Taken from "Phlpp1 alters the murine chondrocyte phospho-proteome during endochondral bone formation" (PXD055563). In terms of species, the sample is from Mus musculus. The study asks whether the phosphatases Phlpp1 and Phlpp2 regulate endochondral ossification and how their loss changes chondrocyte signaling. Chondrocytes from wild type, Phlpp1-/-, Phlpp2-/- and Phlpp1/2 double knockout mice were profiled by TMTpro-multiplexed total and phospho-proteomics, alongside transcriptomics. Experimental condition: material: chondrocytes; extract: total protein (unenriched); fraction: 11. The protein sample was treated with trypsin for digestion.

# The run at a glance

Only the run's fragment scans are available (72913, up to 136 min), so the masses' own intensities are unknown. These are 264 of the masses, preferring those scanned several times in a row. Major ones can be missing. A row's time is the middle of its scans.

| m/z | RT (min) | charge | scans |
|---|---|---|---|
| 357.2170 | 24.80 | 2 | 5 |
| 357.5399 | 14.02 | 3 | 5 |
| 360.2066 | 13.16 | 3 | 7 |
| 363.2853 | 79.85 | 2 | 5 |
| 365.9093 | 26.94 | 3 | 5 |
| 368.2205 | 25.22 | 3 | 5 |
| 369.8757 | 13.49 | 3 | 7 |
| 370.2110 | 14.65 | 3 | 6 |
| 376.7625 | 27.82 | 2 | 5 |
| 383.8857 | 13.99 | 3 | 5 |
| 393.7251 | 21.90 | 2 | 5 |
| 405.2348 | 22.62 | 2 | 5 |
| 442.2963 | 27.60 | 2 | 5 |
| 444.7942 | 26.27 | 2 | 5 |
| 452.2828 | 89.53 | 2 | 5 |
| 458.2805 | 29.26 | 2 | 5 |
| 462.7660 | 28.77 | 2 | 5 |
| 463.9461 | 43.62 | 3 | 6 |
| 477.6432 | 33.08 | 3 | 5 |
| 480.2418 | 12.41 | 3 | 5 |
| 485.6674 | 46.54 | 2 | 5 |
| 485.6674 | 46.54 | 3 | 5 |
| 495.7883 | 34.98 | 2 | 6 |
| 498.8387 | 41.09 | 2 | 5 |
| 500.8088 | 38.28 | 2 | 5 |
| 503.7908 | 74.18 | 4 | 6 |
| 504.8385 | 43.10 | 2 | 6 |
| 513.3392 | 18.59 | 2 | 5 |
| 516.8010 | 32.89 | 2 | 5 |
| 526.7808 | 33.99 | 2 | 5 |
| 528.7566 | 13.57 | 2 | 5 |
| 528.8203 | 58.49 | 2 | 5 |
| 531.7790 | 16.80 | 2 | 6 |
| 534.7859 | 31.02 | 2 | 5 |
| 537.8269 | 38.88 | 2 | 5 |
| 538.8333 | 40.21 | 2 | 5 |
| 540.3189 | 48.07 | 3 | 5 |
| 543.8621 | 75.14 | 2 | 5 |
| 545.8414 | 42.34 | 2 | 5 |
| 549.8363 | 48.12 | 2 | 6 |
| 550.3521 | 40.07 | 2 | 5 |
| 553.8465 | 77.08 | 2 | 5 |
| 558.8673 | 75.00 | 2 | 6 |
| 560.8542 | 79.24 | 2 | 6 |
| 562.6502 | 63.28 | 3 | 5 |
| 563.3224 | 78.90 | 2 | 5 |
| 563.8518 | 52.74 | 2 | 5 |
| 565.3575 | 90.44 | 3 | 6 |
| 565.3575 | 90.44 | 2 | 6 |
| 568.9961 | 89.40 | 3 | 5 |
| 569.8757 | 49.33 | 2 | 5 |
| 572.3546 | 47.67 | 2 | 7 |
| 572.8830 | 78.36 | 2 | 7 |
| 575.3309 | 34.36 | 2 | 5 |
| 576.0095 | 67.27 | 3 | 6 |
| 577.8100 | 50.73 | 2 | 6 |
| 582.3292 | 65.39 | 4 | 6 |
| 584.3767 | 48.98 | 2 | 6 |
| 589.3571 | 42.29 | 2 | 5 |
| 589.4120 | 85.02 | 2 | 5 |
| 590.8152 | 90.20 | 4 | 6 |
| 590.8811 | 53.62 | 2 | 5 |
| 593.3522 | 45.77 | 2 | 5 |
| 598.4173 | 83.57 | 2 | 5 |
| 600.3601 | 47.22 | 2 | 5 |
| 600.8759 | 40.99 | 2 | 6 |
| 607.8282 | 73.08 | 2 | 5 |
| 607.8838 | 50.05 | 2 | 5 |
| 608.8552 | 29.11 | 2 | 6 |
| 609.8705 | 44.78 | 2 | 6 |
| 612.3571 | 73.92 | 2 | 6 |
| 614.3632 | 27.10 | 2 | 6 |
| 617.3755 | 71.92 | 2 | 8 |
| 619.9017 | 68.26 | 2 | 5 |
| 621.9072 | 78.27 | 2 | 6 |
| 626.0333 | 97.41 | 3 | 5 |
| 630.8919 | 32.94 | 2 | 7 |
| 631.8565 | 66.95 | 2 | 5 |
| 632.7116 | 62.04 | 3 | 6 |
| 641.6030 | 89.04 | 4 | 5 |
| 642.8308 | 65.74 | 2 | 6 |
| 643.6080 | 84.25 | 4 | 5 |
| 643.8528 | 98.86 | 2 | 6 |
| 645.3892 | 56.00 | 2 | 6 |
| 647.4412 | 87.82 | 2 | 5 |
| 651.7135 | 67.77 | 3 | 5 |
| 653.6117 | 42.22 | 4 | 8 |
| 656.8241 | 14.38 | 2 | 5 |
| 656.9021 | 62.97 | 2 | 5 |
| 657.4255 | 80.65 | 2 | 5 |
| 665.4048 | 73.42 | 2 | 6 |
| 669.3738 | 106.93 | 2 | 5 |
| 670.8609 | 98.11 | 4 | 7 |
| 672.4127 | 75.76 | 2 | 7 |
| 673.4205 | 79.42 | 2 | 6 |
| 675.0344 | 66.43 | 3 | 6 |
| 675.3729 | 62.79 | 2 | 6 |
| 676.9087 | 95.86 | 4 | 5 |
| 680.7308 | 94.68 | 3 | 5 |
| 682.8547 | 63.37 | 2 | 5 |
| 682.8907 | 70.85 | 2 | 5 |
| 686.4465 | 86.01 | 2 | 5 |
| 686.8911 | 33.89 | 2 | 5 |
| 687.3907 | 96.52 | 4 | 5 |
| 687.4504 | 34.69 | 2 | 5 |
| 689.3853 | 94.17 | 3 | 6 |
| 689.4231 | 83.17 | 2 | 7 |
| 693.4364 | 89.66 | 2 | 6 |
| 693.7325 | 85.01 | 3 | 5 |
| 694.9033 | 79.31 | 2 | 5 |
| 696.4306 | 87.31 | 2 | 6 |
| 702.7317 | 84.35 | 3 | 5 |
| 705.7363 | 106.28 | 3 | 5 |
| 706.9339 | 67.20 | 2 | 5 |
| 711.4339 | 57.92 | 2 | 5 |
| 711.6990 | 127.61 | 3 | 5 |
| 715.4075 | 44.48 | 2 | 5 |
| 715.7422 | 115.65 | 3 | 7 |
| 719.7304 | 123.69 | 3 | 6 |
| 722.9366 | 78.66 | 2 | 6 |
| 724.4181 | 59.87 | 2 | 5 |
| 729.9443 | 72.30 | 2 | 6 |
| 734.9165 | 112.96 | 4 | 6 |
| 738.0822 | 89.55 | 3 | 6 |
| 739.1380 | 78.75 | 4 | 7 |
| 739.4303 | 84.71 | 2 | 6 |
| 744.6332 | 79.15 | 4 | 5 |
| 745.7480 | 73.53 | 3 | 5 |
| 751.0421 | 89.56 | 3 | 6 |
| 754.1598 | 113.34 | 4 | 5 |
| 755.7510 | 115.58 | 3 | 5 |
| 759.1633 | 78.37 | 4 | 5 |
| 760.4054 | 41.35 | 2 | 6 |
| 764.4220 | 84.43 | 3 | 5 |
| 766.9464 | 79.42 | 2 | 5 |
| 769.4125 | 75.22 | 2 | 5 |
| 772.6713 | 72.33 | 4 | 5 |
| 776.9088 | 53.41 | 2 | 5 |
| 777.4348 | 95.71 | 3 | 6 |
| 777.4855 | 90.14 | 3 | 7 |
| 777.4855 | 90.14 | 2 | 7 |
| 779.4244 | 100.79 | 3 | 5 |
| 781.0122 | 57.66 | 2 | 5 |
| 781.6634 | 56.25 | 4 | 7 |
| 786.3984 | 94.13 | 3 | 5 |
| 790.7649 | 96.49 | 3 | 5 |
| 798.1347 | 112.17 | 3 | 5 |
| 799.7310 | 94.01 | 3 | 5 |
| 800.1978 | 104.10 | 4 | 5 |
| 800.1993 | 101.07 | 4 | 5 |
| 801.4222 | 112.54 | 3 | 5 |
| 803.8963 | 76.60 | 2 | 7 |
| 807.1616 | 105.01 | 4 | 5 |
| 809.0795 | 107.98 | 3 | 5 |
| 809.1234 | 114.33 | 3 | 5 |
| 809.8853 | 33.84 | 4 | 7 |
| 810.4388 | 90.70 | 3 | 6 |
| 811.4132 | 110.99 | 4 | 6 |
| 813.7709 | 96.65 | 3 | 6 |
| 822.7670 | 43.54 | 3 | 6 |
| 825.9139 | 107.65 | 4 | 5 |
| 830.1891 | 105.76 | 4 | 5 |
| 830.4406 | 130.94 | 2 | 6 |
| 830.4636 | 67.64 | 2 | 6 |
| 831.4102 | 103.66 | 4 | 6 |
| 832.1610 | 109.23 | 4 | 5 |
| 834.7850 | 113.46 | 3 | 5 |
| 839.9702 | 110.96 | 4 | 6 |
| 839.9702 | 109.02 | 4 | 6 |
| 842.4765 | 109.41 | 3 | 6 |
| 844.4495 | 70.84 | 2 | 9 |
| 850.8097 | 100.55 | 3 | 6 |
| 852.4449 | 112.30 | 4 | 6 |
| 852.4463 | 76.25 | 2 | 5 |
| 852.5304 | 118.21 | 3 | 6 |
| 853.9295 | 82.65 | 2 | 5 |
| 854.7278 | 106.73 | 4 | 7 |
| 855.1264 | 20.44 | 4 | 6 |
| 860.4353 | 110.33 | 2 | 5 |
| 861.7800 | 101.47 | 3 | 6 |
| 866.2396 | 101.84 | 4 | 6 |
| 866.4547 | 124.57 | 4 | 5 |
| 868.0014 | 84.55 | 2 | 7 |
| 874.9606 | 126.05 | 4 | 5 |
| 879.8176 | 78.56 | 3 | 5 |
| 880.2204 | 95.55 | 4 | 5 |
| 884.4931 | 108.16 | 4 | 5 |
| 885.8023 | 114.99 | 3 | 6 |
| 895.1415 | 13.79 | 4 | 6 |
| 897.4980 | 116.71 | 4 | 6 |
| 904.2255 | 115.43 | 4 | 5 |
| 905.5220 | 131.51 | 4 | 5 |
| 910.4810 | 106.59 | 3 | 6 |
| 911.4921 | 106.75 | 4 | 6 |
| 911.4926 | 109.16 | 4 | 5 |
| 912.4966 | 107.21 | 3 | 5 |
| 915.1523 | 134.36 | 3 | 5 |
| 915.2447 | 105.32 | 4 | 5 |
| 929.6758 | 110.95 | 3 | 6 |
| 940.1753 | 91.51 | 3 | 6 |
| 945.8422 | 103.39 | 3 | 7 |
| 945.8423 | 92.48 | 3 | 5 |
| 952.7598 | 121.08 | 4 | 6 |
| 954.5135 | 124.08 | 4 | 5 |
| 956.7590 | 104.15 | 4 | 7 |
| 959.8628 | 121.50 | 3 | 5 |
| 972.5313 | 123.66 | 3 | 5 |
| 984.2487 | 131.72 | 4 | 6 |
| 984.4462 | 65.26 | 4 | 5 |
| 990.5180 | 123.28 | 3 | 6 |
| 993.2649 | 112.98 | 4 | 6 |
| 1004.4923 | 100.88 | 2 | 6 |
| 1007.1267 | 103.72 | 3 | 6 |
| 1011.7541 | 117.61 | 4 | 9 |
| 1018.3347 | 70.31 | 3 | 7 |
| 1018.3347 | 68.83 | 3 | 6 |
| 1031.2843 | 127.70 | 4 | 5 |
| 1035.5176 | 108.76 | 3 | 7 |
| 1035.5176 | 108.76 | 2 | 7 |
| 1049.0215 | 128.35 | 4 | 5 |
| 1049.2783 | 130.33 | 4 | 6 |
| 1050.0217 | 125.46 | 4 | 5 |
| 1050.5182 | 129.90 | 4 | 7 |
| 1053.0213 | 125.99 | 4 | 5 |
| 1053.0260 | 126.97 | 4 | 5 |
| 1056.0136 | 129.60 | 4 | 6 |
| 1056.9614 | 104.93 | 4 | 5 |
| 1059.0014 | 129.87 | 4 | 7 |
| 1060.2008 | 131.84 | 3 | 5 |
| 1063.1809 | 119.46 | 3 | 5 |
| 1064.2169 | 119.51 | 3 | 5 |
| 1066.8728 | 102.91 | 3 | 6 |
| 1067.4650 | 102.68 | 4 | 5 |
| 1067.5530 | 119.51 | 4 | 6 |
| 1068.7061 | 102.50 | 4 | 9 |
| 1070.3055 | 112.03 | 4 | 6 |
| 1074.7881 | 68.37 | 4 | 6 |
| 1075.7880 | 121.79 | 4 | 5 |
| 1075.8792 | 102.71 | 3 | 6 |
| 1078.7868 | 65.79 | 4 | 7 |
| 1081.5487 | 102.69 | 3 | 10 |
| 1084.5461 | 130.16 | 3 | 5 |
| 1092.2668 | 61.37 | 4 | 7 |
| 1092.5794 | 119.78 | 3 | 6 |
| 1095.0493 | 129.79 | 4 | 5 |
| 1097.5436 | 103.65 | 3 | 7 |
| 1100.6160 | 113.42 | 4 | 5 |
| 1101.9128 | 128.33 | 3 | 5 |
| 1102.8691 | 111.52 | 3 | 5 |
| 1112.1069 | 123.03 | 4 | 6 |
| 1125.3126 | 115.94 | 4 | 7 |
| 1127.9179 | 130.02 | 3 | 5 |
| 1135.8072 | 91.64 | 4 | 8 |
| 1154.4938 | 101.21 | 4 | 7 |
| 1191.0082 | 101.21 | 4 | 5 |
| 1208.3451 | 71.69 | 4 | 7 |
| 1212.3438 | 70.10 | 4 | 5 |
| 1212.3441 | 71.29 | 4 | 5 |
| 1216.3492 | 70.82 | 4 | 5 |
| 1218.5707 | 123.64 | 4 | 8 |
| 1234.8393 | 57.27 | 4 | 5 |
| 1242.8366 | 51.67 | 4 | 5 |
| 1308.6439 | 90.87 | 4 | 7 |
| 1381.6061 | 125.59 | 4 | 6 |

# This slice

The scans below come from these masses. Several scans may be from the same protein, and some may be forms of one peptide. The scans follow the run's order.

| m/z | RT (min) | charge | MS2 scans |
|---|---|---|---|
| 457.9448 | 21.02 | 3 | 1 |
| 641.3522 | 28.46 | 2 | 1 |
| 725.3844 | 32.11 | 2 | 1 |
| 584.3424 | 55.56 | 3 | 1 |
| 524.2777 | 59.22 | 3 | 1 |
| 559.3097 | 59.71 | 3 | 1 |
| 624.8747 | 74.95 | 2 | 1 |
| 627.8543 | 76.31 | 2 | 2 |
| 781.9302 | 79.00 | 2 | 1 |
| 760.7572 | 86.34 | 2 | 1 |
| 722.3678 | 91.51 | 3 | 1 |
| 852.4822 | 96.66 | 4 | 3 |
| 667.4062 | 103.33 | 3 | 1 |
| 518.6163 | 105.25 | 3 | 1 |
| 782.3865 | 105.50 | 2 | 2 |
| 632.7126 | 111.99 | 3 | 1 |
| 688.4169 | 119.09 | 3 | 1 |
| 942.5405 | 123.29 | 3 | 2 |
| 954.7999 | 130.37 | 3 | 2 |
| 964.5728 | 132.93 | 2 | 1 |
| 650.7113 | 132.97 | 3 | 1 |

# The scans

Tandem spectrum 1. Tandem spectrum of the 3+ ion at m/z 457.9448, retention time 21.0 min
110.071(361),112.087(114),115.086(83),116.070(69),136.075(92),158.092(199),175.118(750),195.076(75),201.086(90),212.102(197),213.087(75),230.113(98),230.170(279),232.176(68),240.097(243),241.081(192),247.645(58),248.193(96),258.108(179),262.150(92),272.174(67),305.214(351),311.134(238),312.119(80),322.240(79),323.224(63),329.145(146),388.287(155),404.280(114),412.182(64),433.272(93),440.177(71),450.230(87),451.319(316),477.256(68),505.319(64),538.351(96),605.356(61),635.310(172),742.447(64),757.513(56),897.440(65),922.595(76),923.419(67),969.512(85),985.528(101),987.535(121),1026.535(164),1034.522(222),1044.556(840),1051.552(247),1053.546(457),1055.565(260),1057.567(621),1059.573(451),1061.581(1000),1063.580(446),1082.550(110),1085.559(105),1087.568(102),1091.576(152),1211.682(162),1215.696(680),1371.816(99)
Proposed sequence: (+304.21)-K(+304.21)GQSTSR
ID confidence: likely
Could also be: (+304.21)-QK(+304.21)GSTSR [unlikely]
Another sequence also explains some of the peaks.
Source protein: Cellular tumor antigen p53 (Tp53, P02340), if the peptide is right
Peak labels for the leading candidate:
175.118	y1
262.150	y2
450.230	y4
635.310	y6
922.595	b3
505.319	b4^2
158.092	y1-NH3
1371.816	parent
112.087	R-NH3 immonium
305.214	cleaved tag

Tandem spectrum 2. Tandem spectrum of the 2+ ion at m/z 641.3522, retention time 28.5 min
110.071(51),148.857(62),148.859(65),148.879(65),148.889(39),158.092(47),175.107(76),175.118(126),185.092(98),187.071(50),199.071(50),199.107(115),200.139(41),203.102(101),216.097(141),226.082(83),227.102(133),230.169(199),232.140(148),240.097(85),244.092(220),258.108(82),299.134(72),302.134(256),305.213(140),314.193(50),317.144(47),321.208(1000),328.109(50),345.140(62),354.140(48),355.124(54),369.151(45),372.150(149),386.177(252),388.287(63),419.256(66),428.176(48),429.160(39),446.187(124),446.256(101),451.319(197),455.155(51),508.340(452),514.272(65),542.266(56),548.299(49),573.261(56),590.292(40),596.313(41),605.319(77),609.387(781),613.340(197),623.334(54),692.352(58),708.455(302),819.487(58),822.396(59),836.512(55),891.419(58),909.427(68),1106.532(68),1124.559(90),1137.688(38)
Proposed sequence: TTNEQVTGK(+304.21)
ID confidence: confident
Source protein: Palmitoyltransferase ZDHHC5 (Zdhhc5, Q8VDZ4) (or a close relative)
Peak labels:
451.319	y1
508.340	y2
609.387	y3
708.455	y4
836.512	y5
203.102	b2
317.144	b3
446.187	b4
819.487	y5-NH3
185.092	b2-H2O
299.134	b3-H2O
428.176	b4-H2O
429.160	b4-NH3
175.107	a2
345.140	int. TNE
354.140	int. NEQ-H2O
372.150	int. NEQ
305.213	cleaved tag

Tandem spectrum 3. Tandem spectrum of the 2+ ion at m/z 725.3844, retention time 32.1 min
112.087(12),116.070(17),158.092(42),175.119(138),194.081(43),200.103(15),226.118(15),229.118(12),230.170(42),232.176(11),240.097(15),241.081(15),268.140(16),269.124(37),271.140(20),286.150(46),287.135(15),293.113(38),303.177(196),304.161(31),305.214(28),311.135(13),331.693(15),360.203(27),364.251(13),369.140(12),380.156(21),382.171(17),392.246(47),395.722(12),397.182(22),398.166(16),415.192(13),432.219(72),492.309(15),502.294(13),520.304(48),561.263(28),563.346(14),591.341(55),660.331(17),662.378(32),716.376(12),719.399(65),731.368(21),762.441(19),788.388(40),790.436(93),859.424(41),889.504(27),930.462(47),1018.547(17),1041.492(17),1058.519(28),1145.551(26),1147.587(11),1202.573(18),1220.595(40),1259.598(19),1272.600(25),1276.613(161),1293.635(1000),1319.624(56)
Proposed sequence: (+304.21)-SQAAGAVEEQR
ID confidence: confident
Source protein: Protein KTI12 homolog (Kti12, Q9D1R2)
Peak labels:
175.119	y1
303.177	y2
432.219	y3
561.263	y4
660.331	y5
731.368	y6
788.388	y7
859.424	y8
930.462	y9
1058.519	y10
392.246	b1
520.304	b2
591.341	b3
662.378	b4
719.399	b5
790.436	b6
889.504	b7
1018.547	b8
1147.587	b9
158.092	y1-NH3
286.150	y2-NH3
415.192	y3-NH3
1041.492	y10-NH3
502.294	b2-H2O
364.251	a1
492.309	a2
563.346	a3
762.441	a6
716.376	parent-H2O^2
200.103	int. AAG
271.140	int. QAA
112.087	R-NH3 immonium
305.214	cleaved tag

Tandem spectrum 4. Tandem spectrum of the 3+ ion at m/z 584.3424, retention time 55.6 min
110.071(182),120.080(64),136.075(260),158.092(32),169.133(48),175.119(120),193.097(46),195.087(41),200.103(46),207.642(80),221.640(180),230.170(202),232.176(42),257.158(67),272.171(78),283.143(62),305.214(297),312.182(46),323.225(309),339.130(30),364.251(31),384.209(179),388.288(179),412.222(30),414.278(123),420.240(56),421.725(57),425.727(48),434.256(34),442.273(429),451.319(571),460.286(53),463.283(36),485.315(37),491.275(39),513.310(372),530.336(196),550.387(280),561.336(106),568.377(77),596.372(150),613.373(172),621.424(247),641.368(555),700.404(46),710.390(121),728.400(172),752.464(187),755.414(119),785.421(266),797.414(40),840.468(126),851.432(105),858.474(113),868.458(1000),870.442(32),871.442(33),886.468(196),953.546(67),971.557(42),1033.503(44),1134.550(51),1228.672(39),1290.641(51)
Proposed sequence: (+304.21)-HAQSGTIMAVK(+304.21)
ID confidence: confident
Source protein: Dual specificity mitogen-activated protein kinase kinase 3 (Map2k3, O09110)
Peak labels:
451.319	y1
550.387	y2
621.424	y3
752.464	y4
442.273	b1
221.640	b1^2
513.310	b2
257.158	b2^2
641.368	b3
728.400	b4
785.421	b5
886.468	b6
312.182	b3-H2O^2
710.390	b4-H2O
384.209	b5-H2O^2
868.458	b6-H2O
491.275	b7-H2O^2
414.278	a1
485.315	a2
613.373	a3
700.404	a4
858.474	a6
200.103	int. AQ
110.071	H immonium
305.214	cleaved tag

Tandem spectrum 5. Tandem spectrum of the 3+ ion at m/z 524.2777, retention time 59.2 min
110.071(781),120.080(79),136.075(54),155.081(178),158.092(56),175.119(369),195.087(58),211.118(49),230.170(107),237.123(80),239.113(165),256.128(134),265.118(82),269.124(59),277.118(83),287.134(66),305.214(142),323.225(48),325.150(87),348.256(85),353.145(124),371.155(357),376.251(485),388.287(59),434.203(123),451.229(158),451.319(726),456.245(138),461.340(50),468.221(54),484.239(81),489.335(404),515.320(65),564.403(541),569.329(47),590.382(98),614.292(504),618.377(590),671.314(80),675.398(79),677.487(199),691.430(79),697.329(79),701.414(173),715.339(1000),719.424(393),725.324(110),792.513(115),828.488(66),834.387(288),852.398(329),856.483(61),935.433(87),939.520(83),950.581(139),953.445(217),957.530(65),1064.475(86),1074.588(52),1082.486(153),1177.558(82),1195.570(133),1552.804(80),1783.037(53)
Proposed sequence: (+304.21)-ALEM(+15.99)LQNEFR
ID confidence: probable
Source protein: Protein FAM184B (Fam184b, Q0KK56)
Peak labels:
175.119	y1
451.229	y3
953.445	y7
1082.486	y8
1195.570	y9
376.251	b1
489.335	b2
618.377	b3
158.092	y1-NH3
434.203	y3-NH3
935.433	y7-H2O
468.221	y7-H2O^2
1064.475	y8-H2O
1177.558	y9-H2O
701.414	b4-CH4SO
348.256	a1
461.340	a2
590.382	a3
120.080	F immonium
305.214	cleaved tag

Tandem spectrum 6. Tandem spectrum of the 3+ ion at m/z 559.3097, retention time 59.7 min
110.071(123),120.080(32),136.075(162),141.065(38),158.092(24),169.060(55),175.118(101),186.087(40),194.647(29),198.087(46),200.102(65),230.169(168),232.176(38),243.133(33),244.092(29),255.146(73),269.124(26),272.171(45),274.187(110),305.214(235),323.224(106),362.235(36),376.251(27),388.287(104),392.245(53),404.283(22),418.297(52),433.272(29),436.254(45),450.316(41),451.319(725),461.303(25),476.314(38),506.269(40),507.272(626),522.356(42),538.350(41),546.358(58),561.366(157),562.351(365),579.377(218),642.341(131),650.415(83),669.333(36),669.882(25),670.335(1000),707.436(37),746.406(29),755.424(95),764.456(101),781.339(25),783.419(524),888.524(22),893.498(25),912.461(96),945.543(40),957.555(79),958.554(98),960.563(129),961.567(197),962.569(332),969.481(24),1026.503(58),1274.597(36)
Proposed sequence: (+304.21)-SDYLEGGAQK(+304.21)
ID confidence: confident
Source protein: Fin bud initiation factor homolog (Fibin, Q9CQS3)
Peak labels:
451.319	y1
579.377	y2
650.415	y3
707.436	y4
764.456	y5
893.498	y6
392.245	b1
507.272	b2
670.335	b3
783.419	b4
912.461	b5
969.481	b6
1026.503	b7
561.366	y2-H2O
562.351	y2-NH3
642.341	a3
755.424	a4
186.087	int. GGA
200.102	int. AQ
243.133	int. LE
244.092	int. EGG
136.075	Y immonium
305.214	cleaved tag

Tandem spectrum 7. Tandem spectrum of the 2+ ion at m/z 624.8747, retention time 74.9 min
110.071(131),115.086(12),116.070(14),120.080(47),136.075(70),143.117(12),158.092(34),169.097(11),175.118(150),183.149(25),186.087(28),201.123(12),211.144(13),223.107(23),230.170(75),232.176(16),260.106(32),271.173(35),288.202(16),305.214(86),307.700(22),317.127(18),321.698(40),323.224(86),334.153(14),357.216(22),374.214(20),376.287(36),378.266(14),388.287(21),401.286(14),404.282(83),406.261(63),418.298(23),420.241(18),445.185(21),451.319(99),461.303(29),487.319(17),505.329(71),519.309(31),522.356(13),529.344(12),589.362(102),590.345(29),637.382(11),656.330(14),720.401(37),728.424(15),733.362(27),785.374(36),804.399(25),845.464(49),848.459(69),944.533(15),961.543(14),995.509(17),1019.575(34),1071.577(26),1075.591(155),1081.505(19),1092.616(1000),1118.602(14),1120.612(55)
Proposed sequence: (+304.21)-VGQMQILR
ID confidence: confident
Source protein: WASH complex subunit 5 (Washc5, Q8C2E7)
Peak labels:
175.118	y1
288.202	y2
401.286	y3
529.344	y4
845.464	y7
404.282	b1
461.303	b2
589.362	b3
720.401	b4
848.459	b5
961.543	b6
158.092	y1-NH3
271.173	y2-NH3
376.287	a1
317.127	int. GQM
445.185	int. GQMQ
305.214	cleaved tag

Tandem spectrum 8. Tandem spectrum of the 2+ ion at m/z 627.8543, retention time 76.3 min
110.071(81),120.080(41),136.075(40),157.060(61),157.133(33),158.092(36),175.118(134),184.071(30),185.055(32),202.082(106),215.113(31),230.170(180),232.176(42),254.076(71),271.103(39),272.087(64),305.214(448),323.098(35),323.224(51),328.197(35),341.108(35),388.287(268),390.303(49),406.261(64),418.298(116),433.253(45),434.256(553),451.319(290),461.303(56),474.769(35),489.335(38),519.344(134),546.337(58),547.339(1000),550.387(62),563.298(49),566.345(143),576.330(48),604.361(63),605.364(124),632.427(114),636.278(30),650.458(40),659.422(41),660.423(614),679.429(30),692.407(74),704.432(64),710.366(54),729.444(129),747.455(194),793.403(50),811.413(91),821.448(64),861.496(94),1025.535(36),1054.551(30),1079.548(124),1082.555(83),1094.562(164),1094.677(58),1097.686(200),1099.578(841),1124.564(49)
Proposed sequence: (+304.21)-EEFTVLGR
ID confidence: confident
Source protein: Fin bud initiation factor homolog (Fibin, Q9CQS3)
Peak labels:
175.118	y1
692.407	y6
821.448	y7
434.256	b1
563.298	b2
710.366	b3
811.413	b4
158.092	y1-NH3
215.113	y2-NH3
328.197	y3-NH3
793.403	b4-H2O
406.261	a1
120.080	F immonium
305.214	cleaved tag

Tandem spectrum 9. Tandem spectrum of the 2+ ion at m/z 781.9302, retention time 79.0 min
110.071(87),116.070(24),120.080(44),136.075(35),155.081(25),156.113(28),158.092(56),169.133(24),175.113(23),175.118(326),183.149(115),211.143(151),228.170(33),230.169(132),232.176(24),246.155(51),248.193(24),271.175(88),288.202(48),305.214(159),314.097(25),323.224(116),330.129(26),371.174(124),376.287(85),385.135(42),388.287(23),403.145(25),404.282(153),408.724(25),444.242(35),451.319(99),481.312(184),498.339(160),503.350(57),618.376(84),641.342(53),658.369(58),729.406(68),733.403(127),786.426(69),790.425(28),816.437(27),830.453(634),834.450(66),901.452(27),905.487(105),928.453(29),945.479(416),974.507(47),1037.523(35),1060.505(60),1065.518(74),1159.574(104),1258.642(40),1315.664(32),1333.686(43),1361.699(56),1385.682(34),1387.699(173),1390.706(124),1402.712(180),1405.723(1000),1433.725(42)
Proposed sequence: (+304.21)-VVDDTAC(+57.02)PLLR
ID confidence: confident
Source protein: Choline transporter-like protein 2 (Slc44a2, Q8BY89)
Peak labels:
175.118	y1
288.202	y2
498.339	y4
658.369	y5
729.406	y6
830.453	y7
945.479	y8
1060.505	y9
1159.574	y10
404.282	b1
503.350	b2
618.376	b3
733.403	b4
834.450	b5
905.487	b6
1065.518	b7
158.092	y1-NH3
271.175	y2-NH3
481.312	y4-NH3
641.342	y5-NH3
928.453	y8-NH3
816.437	b5-H2O
376.287	a1
1037.523	a7
183.149	int. PL-CO
211.143	int. PL
330.129	int. VDD
371.174	int. C(+57.02)PL
403.145	int. DDTA
305.214	cleaved tag

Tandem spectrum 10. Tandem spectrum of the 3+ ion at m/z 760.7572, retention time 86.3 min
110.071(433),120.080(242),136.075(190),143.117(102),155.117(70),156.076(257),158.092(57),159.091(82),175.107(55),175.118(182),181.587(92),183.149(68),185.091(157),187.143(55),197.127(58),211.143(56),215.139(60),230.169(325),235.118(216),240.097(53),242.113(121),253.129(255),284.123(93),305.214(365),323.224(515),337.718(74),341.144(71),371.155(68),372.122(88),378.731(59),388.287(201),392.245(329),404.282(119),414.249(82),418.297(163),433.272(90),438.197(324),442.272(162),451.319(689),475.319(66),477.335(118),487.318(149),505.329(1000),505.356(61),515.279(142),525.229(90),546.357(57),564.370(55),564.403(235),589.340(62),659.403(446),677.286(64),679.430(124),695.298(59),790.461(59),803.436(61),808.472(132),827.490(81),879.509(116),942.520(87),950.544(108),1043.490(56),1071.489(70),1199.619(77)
Proposed sequence: (+304.21)-SIPGPADSSTLAAEDLK(+304.21)
ID confidence: confident
Source protein: E3 ubiquitin-protein ligase TTC3 (Ttc3, O88196)
Peak labels:
451.319	y1
564.403	y2
679.430	y3
808.472	y4
879.509	y5
950.544	y6
392.245	b1
505.329	b2
659.403	b4
827.490	b6
942.520	b7
790.461	y4-H2O
487.318	b2-H2O
1199.619	b10-H2O
477.335	a2
284.123	int. PAD
341.144	int. GPAD
371.155	int. PADS
438.197	int. PGPAD
525.229	int. PGPADS
305.214	cleaved tag

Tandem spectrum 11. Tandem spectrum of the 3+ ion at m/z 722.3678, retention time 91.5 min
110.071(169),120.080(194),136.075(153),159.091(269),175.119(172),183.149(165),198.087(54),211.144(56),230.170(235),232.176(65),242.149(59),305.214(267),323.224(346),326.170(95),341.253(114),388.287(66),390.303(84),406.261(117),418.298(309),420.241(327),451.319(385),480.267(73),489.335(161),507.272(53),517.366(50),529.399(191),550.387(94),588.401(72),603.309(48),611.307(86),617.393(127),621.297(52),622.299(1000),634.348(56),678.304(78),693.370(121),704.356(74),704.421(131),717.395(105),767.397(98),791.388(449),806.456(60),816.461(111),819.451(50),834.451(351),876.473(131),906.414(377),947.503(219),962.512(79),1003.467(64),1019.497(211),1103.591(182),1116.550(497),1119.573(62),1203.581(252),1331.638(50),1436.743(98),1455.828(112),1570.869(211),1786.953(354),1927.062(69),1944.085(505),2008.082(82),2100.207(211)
Proposed sequence: (+304.21)-N(+0.98)SDVLQSPLDSTARDEL
ID confidence: confident
Source protein: Procollagen galactosyltransferase 1 (Colgalt1, Q8K297)
Peak labels:
603.309	y5
704.356	y6
791.388	y7
906.414	y8
1019.497	y9
1116.550	y10
1203.581	y11
1331.638	y12
420.241	b1
507.272	b2
622.299	b3
834.451	b5
962.512	b6
806.456	a5
326.170	int. PLD
305.214	cleaved tag

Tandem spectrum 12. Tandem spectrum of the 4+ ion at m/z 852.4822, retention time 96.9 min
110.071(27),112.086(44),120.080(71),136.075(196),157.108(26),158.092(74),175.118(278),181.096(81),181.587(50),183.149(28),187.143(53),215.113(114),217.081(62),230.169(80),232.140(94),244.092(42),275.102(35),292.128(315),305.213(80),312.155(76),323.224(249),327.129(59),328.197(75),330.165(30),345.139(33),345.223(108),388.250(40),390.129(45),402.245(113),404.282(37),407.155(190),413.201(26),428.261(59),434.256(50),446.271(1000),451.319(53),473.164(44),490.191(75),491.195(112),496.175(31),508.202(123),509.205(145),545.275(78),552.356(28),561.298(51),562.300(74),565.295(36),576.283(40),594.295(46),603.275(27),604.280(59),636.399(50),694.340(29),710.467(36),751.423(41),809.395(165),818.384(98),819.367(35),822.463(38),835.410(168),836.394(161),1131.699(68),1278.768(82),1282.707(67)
Proposed sequence: none found

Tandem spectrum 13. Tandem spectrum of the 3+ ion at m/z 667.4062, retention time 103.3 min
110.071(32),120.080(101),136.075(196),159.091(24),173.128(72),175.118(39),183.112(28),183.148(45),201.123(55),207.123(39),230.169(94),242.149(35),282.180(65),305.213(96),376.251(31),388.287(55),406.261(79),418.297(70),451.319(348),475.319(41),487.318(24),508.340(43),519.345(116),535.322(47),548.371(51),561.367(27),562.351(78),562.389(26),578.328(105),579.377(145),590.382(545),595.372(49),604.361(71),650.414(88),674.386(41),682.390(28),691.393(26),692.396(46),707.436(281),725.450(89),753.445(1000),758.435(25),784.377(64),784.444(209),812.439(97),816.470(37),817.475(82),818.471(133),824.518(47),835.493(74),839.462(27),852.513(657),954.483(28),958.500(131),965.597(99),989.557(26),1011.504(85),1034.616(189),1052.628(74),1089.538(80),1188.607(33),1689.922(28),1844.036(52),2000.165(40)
Proposed sequence: (+304.21)-TLAYVISLQGAQK(+304.21)
ID confidence: confident
Source protein: Procollagen galactosyltransferase 1 (Colgalt1, Q8K297)
Peak labels:
451.319	y1
579.377	y2
650.414	y3
707.436	y4
835.493	y5
406.261	b1
519.345	b2
590.382	b3
753.445	b4
852.513	b5
965.597	b6
1052.628	b7
561.367	y2-H2O
562.351	y2-NH3
818.471	y5-NH3
1034.616	b7-H2O
562.389	a3
725.450	a4
824.518	a5
173.128	int. IS-CO
183.112	int. IS-H2O
201.123	int. IS
242.149	int. LQ
136.075	Y immonium
305.213	cleaved tag

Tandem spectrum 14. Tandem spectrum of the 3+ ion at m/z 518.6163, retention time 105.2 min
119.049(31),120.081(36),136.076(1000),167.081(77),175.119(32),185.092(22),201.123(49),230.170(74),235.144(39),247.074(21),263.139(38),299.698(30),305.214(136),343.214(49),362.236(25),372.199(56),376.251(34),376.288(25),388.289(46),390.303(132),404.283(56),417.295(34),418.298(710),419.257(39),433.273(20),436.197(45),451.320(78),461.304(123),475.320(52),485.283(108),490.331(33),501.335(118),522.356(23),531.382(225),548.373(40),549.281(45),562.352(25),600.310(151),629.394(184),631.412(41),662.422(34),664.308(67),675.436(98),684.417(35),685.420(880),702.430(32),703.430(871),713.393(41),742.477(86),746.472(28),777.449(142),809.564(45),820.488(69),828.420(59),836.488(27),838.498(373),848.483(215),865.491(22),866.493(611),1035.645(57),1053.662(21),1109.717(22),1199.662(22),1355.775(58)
Proposed sequence: (+304.21)-LLMDLDINM(+15.99)R
ID confidence: confident
Source protein: Dual specificity mitogen-activated protein kinase kinase 3 (Map2k3, O09110)
Peak labels:
175.119	y1
436.197	y3
549.281	y4
664.308	y5
418.298	b1
531.382	b2
662.422	b3
777.449	b4
372.199	y3-CH4SO
485.283	y4-CH4SO
600.310	y5-CH4SO
713.393	y6-CH4SO
828.420	y7-CH4SO
390.303	a1
305.214	cleaved tag

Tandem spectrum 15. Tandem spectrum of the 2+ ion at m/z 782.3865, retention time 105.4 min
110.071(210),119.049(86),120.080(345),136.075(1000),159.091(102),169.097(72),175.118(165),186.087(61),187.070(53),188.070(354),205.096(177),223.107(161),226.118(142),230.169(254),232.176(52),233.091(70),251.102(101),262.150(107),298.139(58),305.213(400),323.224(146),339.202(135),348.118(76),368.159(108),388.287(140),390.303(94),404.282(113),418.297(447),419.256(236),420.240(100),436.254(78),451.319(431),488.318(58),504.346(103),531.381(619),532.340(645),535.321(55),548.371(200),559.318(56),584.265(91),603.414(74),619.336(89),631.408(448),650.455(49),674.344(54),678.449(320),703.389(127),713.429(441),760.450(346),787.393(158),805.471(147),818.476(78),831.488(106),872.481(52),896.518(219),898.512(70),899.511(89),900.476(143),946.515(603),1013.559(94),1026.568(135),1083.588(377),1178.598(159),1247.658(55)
Proposed sequence: (+304.21)-NLVEADYSYW
ID confidence: confident
Source protein: Procollagen galactosyltransferase 1 (Colgalt1, Q8K297) (or a close relative)
Peak labels:
205.096	y1
368.159	y2
419.256	b1
532.340	b2
631.408	b3
760.450	b4
831.488	b5
946.515	b6
1178.598	b8-H2O
504.346	a2
603.414	a3
136.075	Y immonium
159.091	W immonium
305.213	cleaved tag

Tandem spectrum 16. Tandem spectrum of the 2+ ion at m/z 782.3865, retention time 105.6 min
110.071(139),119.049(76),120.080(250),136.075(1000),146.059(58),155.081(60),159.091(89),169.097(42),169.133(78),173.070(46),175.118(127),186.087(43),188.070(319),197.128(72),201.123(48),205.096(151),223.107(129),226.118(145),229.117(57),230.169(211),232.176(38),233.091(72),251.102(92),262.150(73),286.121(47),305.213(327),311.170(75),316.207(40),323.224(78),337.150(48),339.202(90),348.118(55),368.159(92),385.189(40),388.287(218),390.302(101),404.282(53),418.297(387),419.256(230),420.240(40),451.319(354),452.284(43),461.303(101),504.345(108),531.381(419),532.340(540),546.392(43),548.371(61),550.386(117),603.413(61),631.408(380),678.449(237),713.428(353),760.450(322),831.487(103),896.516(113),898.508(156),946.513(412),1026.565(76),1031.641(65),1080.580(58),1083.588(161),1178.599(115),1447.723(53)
Same precursor as scan 15 and at about the same time. Recurring here: scan 15's b1, b2, b3, b4, b5, b6, y1 and y2.
Proposed sequence: (+304.21)-NLVEADYSYW
ID confidence: confident
Source protein: Procollagen galactosyltransferase 1 (Colgalt1, Q8K297) (or a close relative)
Peak labels:
205.096	y1
368.159	y2
419.256	b1
532.340	b2
631.408	b3
760.450	b4
831.487	b5
946.513	b6
1178.599	b8-H2O
504.345	a2
603.413	a3
136.075	Y immonium
159.091	W immonium
305.213	cleaved tag

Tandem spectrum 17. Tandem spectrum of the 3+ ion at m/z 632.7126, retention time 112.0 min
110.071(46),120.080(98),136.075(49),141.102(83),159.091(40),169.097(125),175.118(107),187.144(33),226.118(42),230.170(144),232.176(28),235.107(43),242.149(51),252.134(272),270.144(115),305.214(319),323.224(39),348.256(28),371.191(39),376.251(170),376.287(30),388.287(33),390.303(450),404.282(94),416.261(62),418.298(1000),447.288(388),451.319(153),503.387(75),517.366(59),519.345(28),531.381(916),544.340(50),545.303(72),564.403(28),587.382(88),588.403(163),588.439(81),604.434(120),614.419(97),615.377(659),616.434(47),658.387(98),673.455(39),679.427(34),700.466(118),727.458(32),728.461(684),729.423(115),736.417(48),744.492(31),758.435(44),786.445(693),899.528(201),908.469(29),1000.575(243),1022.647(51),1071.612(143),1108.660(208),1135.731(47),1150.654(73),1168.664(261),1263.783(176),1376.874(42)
Proposed sequence: (+304.21)-AAPALPATLGALEQLR
ID confidence: confident
Source protein: Procollagen galactosyltransferase 1 (Colgalt1, Q8K297)
Peak labels:
175.118	y1
416.261	y3
545.303	y4
658.387	y5
729.423	y6
786.445	y7
899.528	y8
1000.575	y9
1071.612	y10
1168.664	y11
376.251	b1
447.288	b2
544.340	b3
615.377	b4
728.461	b5
1150.654	y11-H2O
348.256	a1
587.382	a4
700.466	a5
141.102	int. AP-CO
169.097	int. AP
242.149	int. QL
252.134	int. PAT-H2O
270.144	int. PAT
371.191	int. LEQ
305.214	cleaved tag

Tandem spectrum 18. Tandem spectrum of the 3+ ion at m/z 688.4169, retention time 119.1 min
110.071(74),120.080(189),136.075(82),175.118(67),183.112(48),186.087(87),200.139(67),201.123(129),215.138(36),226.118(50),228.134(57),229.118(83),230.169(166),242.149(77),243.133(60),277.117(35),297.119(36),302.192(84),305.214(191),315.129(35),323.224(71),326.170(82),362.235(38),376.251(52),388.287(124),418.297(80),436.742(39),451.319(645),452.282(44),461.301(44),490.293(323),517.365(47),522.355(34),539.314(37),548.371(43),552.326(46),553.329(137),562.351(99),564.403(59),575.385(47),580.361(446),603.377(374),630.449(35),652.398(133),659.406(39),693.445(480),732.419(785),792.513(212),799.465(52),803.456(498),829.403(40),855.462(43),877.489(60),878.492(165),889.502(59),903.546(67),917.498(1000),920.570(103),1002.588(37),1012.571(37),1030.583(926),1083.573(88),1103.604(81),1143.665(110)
Proposed sequence: (+304.21)-GQLEANLLQVLEK(+304.21)
ID confidence: confident
Peak labels:
451.319	y1
580.361	y2
693.445	y3
792.513	y4
920.570	y5
362.235	b1
490.293	b2
603.377	b3
732.419	b4
803.456	b5
917.498	b6
1030.583	b7
1143.665	b8
562.351	y2-H2O
903.546	y5-NH3
1012.571	b7-H2O
575.385	a3
889.502	a6
1002.588	a7
186.087	int. AN
200.139	int. NL-CO
215.138	int. LE-CO
228.134	int. NL
242.149	int. QL
243.133	int. LE
297.119	int. EAN-H2O
315.129	int. EAN
305.214	cleaved tag

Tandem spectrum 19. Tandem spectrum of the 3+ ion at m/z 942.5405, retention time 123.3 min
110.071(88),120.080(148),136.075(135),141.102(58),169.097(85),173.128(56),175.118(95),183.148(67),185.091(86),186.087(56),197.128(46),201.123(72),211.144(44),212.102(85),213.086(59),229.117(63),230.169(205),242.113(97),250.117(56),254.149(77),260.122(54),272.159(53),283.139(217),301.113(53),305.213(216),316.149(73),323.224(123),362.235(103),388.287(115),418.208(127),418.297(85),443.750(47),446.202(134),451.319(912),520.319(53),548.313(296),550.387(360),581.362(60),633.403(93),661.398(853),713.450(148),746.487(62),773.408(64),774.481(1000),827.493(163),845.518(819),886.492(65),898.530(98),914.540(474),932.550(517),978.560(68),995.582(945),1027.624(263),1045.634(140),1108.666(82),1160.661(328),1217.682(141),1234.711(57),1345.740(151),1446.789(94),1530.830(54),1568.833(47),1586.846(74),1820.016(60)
Proposed sequence: (+304.21)-GWLLASLDGQTTGLIPANYVK(+304.21)
ID confidence: confident
Source protein: Peroxisomal membrane protein PEX13 (Pex13, Q9D0K1)
Peak labels:
451.319	y1
550.387	y2
713.450	y3
827.493	y4
898.530	y5
995.582	y6
1108.666	y7
362.235	b1
548.313	b2
661.398	b3
774.481	b4
845.518	b5
932.550	b6
1045.634	b7
1160.661	b8
1217.682	b9
1345.740	b10
1446.789	b11
978.560	y6-NH3
914.540	b6-H2O
1027.624	b7-H2O
1586.846	b13-H2O
520.319	a2
633.403	a3
746.487	a4
141.102	int. PA-CO
169.097	int. PA
173.128	int. SL-CO
183.148	int. IP-CO
186.087	int. GQ
201.123	int. SL
211.144	int. IP
229.117	int. LD
242.113	int. TTG-H2O
254.149	int. LAS-H2O
260.122	int. TTG
272.159	int. LAS
283.139	int. PAN
301.113	int. DGQ
316.149	int. SLD
446.202	int. PANY
136.075	Y immonium
305.213	cleaved tag

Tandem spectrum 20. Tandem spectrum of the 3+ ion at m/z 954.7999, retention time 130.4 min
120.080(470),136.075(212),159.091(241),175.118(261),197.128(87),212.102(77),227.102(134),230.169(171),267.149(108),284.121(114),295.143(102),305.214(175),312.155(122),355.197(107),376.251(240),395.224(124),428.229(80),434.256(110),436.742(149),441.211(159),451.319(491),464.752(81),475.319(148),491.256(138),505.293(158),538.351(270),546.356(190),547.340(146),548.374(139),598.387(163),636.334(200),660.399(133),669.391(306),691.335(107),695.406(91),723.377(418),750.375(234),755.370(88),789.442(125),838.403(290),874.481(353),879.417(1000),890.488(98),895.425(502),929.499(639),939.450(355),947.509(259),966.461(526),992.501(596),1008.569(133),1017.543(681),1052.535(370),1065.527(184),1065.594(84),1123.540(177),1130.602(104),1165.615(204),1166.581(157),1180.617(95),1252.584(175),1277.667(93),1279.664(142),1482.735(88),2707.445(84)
Proposed sequence: (+304.21)-AEMNELMEQTSEIITFAESGTAR
ID confidence: confident
Source protein: Inhibin beta A chain (Inhba, Q04998)
Peak labels:
175.118	y1
491.256	y5
691.335	y7
838.403	y8
939.450	y9
1052.535	y10
1165.615	y11
1482.735	y14
376.251	b1
505.293	b2
636.334	b3
750.375	b4
879.417	b5
992.501	b6
1123.540	b7
1252.584	b8
120.080	F immonium
305.214	cleaved tag

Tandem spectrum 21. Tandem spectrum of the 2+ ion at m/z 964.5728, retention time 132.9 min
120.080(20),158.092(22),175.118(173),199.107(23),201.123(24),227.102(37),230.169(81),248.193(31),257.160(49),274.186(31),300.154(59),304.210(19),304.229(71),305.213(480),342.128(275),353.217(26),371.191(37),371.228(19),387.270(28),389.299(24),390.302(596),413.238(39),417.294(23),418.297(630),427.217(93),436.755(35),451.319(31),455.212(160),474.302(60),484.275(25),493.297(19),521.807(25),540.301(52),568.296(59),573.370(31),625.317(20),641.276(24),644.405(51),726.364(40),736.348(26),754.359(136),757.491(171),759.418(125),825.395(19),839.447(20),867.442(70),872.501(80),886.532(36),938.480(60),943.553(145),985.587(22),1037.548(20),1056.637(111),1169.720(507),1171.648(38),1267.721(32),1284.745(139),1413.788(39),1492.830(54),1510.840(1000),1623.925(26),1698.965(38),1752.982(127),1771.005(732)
Proposed sequence: (+304.21)-IPEDILGEIAVSIVR
ID confidence: confident
Source protein: Dual specificity mitogen-activated protein kinase kinase 3 (Map2k3, O09110)
Peak labels:
175.118	y1
274.186	y2
387.270	y3
474.302	y4
573.370	y5
757.491	y7
886.532	y8
943.553	y9
1056.637	y10
1169.720	y11
1413.788	y13
1510.840	y14
418.297	b1
759.418	b4
872.501	b5
985.587	b6
1171.648	b8
158.092	y1-NH3
257.160	y2-NH3
1267.721	y12-NH3
1492.830	y14-H2O
390.302	a1
199.107	int. PE-CO
201.123	int. SI
227.102	int. PE
300.154	int. LGE
342.128	int. PED
371.191	int. GEIA
371.228	int. IAVS
413.238	int. ILGE
455.212	int. PEDI
568.296	int. PEDIL
625.317	int. PEDILG
305.213	cleaved tag

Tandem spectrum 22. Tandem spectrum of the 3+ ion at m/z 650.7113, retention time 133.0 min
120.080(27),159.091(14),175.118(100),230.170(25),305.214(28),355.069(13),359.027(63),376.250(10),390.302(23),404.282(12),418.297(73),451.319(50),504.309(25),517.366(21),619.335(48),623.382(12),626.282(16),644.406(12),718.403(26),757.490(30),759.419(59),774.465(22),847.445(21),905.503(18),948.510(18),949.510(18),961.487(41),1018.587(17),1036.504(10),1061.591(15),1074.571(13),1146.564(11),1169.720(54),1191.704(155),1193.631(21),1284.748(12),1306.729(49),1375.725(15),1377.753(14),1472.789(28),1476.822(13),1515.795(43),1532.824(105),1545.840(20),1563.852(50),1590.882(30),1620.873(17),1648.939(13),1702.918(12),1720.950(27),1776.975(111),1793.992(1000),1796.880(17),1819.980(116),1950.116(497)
Against scan 21, the neutral mass is about 21.98 Da heavier. Shared peaks include scan 21's b1, b4, y1 and y7. Shifted by that mass: that scan's b8 to 1193.631, y11 to 1191.704, y14 to 1532.824.
Proposed sequence: (+304.21)-IPEDILGEIAVSIVR with a sodium ion in place of a proton (+21.982 Da); the site is not settled
ID confidence: probable
Source protein: Dual specificity mitogen-activated protein kinase kinase 3 (Map2k3, O09110)
Peak labels:
175.118	y1
757.490	y7
1191.704	y11
1532.824	y14
418.297	b1
759.419	b4
1193.631	b8
1377.753	b10
1476.822	b11
1563.852	b12
948.510	y9-NH3
1061.591	y10-NH3
1515.795	y14-NH3
1545.840	b12-H2O
390.302	a1
1950.116	parent
305.214	cleaved tag
949.510	y9-NH3 iso1

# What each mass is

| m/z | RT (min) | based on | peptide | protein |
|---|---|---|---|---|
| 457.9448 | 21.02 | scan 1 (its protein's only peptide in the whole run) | (+304.21)-K(+304.21)GQSTSR (uncertain) | Tp53, if the peptide is right (rests on one peptide) |
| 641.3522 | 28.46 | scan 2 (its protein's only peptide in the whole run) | TTNEQVTGK(+304.21) | Zdhhc5 (or a close relative) (rests on one peptide) |
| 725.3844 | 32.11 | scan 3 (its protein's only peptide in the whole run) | (+304.21)-SQAAGAVEEQR | Kti12 (rests on one peptide) |
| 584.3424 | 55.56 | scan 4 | (+304.21)-HAQSGTIMAVK(+304.21) | Map2k3 |
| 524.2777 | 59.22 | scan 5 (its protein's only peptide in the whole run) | (+304.21)-ALEM(+15.99)LQNEFR | Fam184b (rests on one peptide) |
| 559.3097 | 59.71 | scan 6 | (+304.21)-SDYLEGGAQK(+304.21) | Fibin |
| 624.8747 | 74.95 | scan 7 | (+304.21)-VGQMQILR | Washc5 |
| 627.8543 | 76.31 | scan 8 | (+304.21)-EEFTVLGR | Fibin |
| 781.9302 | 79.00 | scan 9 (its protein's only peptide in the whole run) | (+304.21)-VVDDTAC(+57.02)PLLR | Slc44a2 (rests on one peptide) |
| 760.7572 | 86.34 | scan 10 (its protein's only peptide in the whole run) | (+304.21)-SIPGPADSSTLAAEDLK(+304.21) | Ttc3 (rests on one peptide) |
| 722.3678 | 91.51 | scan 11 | (+304.21)-N(+0.98)SDVLQSPLDSTARDEL | Colgalt1 |
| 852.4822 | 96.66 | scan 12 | unknown | - |
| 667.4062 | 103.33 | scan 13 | (+304.21)-TLAYVISLQGAQK(+304.21) | Colgalt1 |
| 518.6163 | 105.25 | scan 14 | (+304.21)-LLMDLDINM(+15.99)R | Map2k3 |
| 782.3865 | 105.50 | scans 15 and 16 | (+304.21)-NLVEADYSYW | Colgalt1 (or a close relative) |
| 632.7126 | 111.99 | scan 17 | (+304.21)-AAPALPATLGALEQLR | Colgalt1 |
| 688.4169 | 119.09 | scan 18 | (+304.21)-GQLEANLLQVLEK(+304.21) | - |
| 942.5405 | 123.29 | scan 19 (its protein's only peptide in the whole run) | (+304.21)-GWLLASLDGQTTGLIPANYVK(+304.21) | Pex13 (rests on one peptide) |
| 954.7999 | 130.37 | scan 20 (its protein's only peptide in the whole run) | (+304.21)-AEMNELMEQTSEIITFAESGTAR | Inhba (rests on one peptide) |
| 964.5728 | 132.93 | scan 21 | (+304.21)-IPEDILGEIAVSIVR | Map2k3 |
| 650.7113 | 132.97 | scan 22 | (+304.21)-IPEDILGEIAVSIVR + a sodium ion in place of a proton (+21.982 Da) (site open) | Map2k3 |

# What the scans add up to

- Scans 4, 14, 21 and 22: 3 peptides of Dual specificity mitogen-activated protein kinase kinase 3 (Map2k3, O09110). These scans cover residues 83-93, 107-116 and 161-175 of its 347 residues.
- Scans 6 and 8: 2 peptides of Fin bud initiation factor homolog (Fibin, Q9CQS3). These scans cover residues 82-89 and 206-215 of its 217 residues.
- Scans 11, 13, 15, 16 and 17: 4 peptides of Procollagen galactosyltransferase 1 (Colgalt1, Q8K297). These scans cover residues 58-73, 481-503 and 601-617 of its 617 residues. 1 of the peptides could also come from a close relative.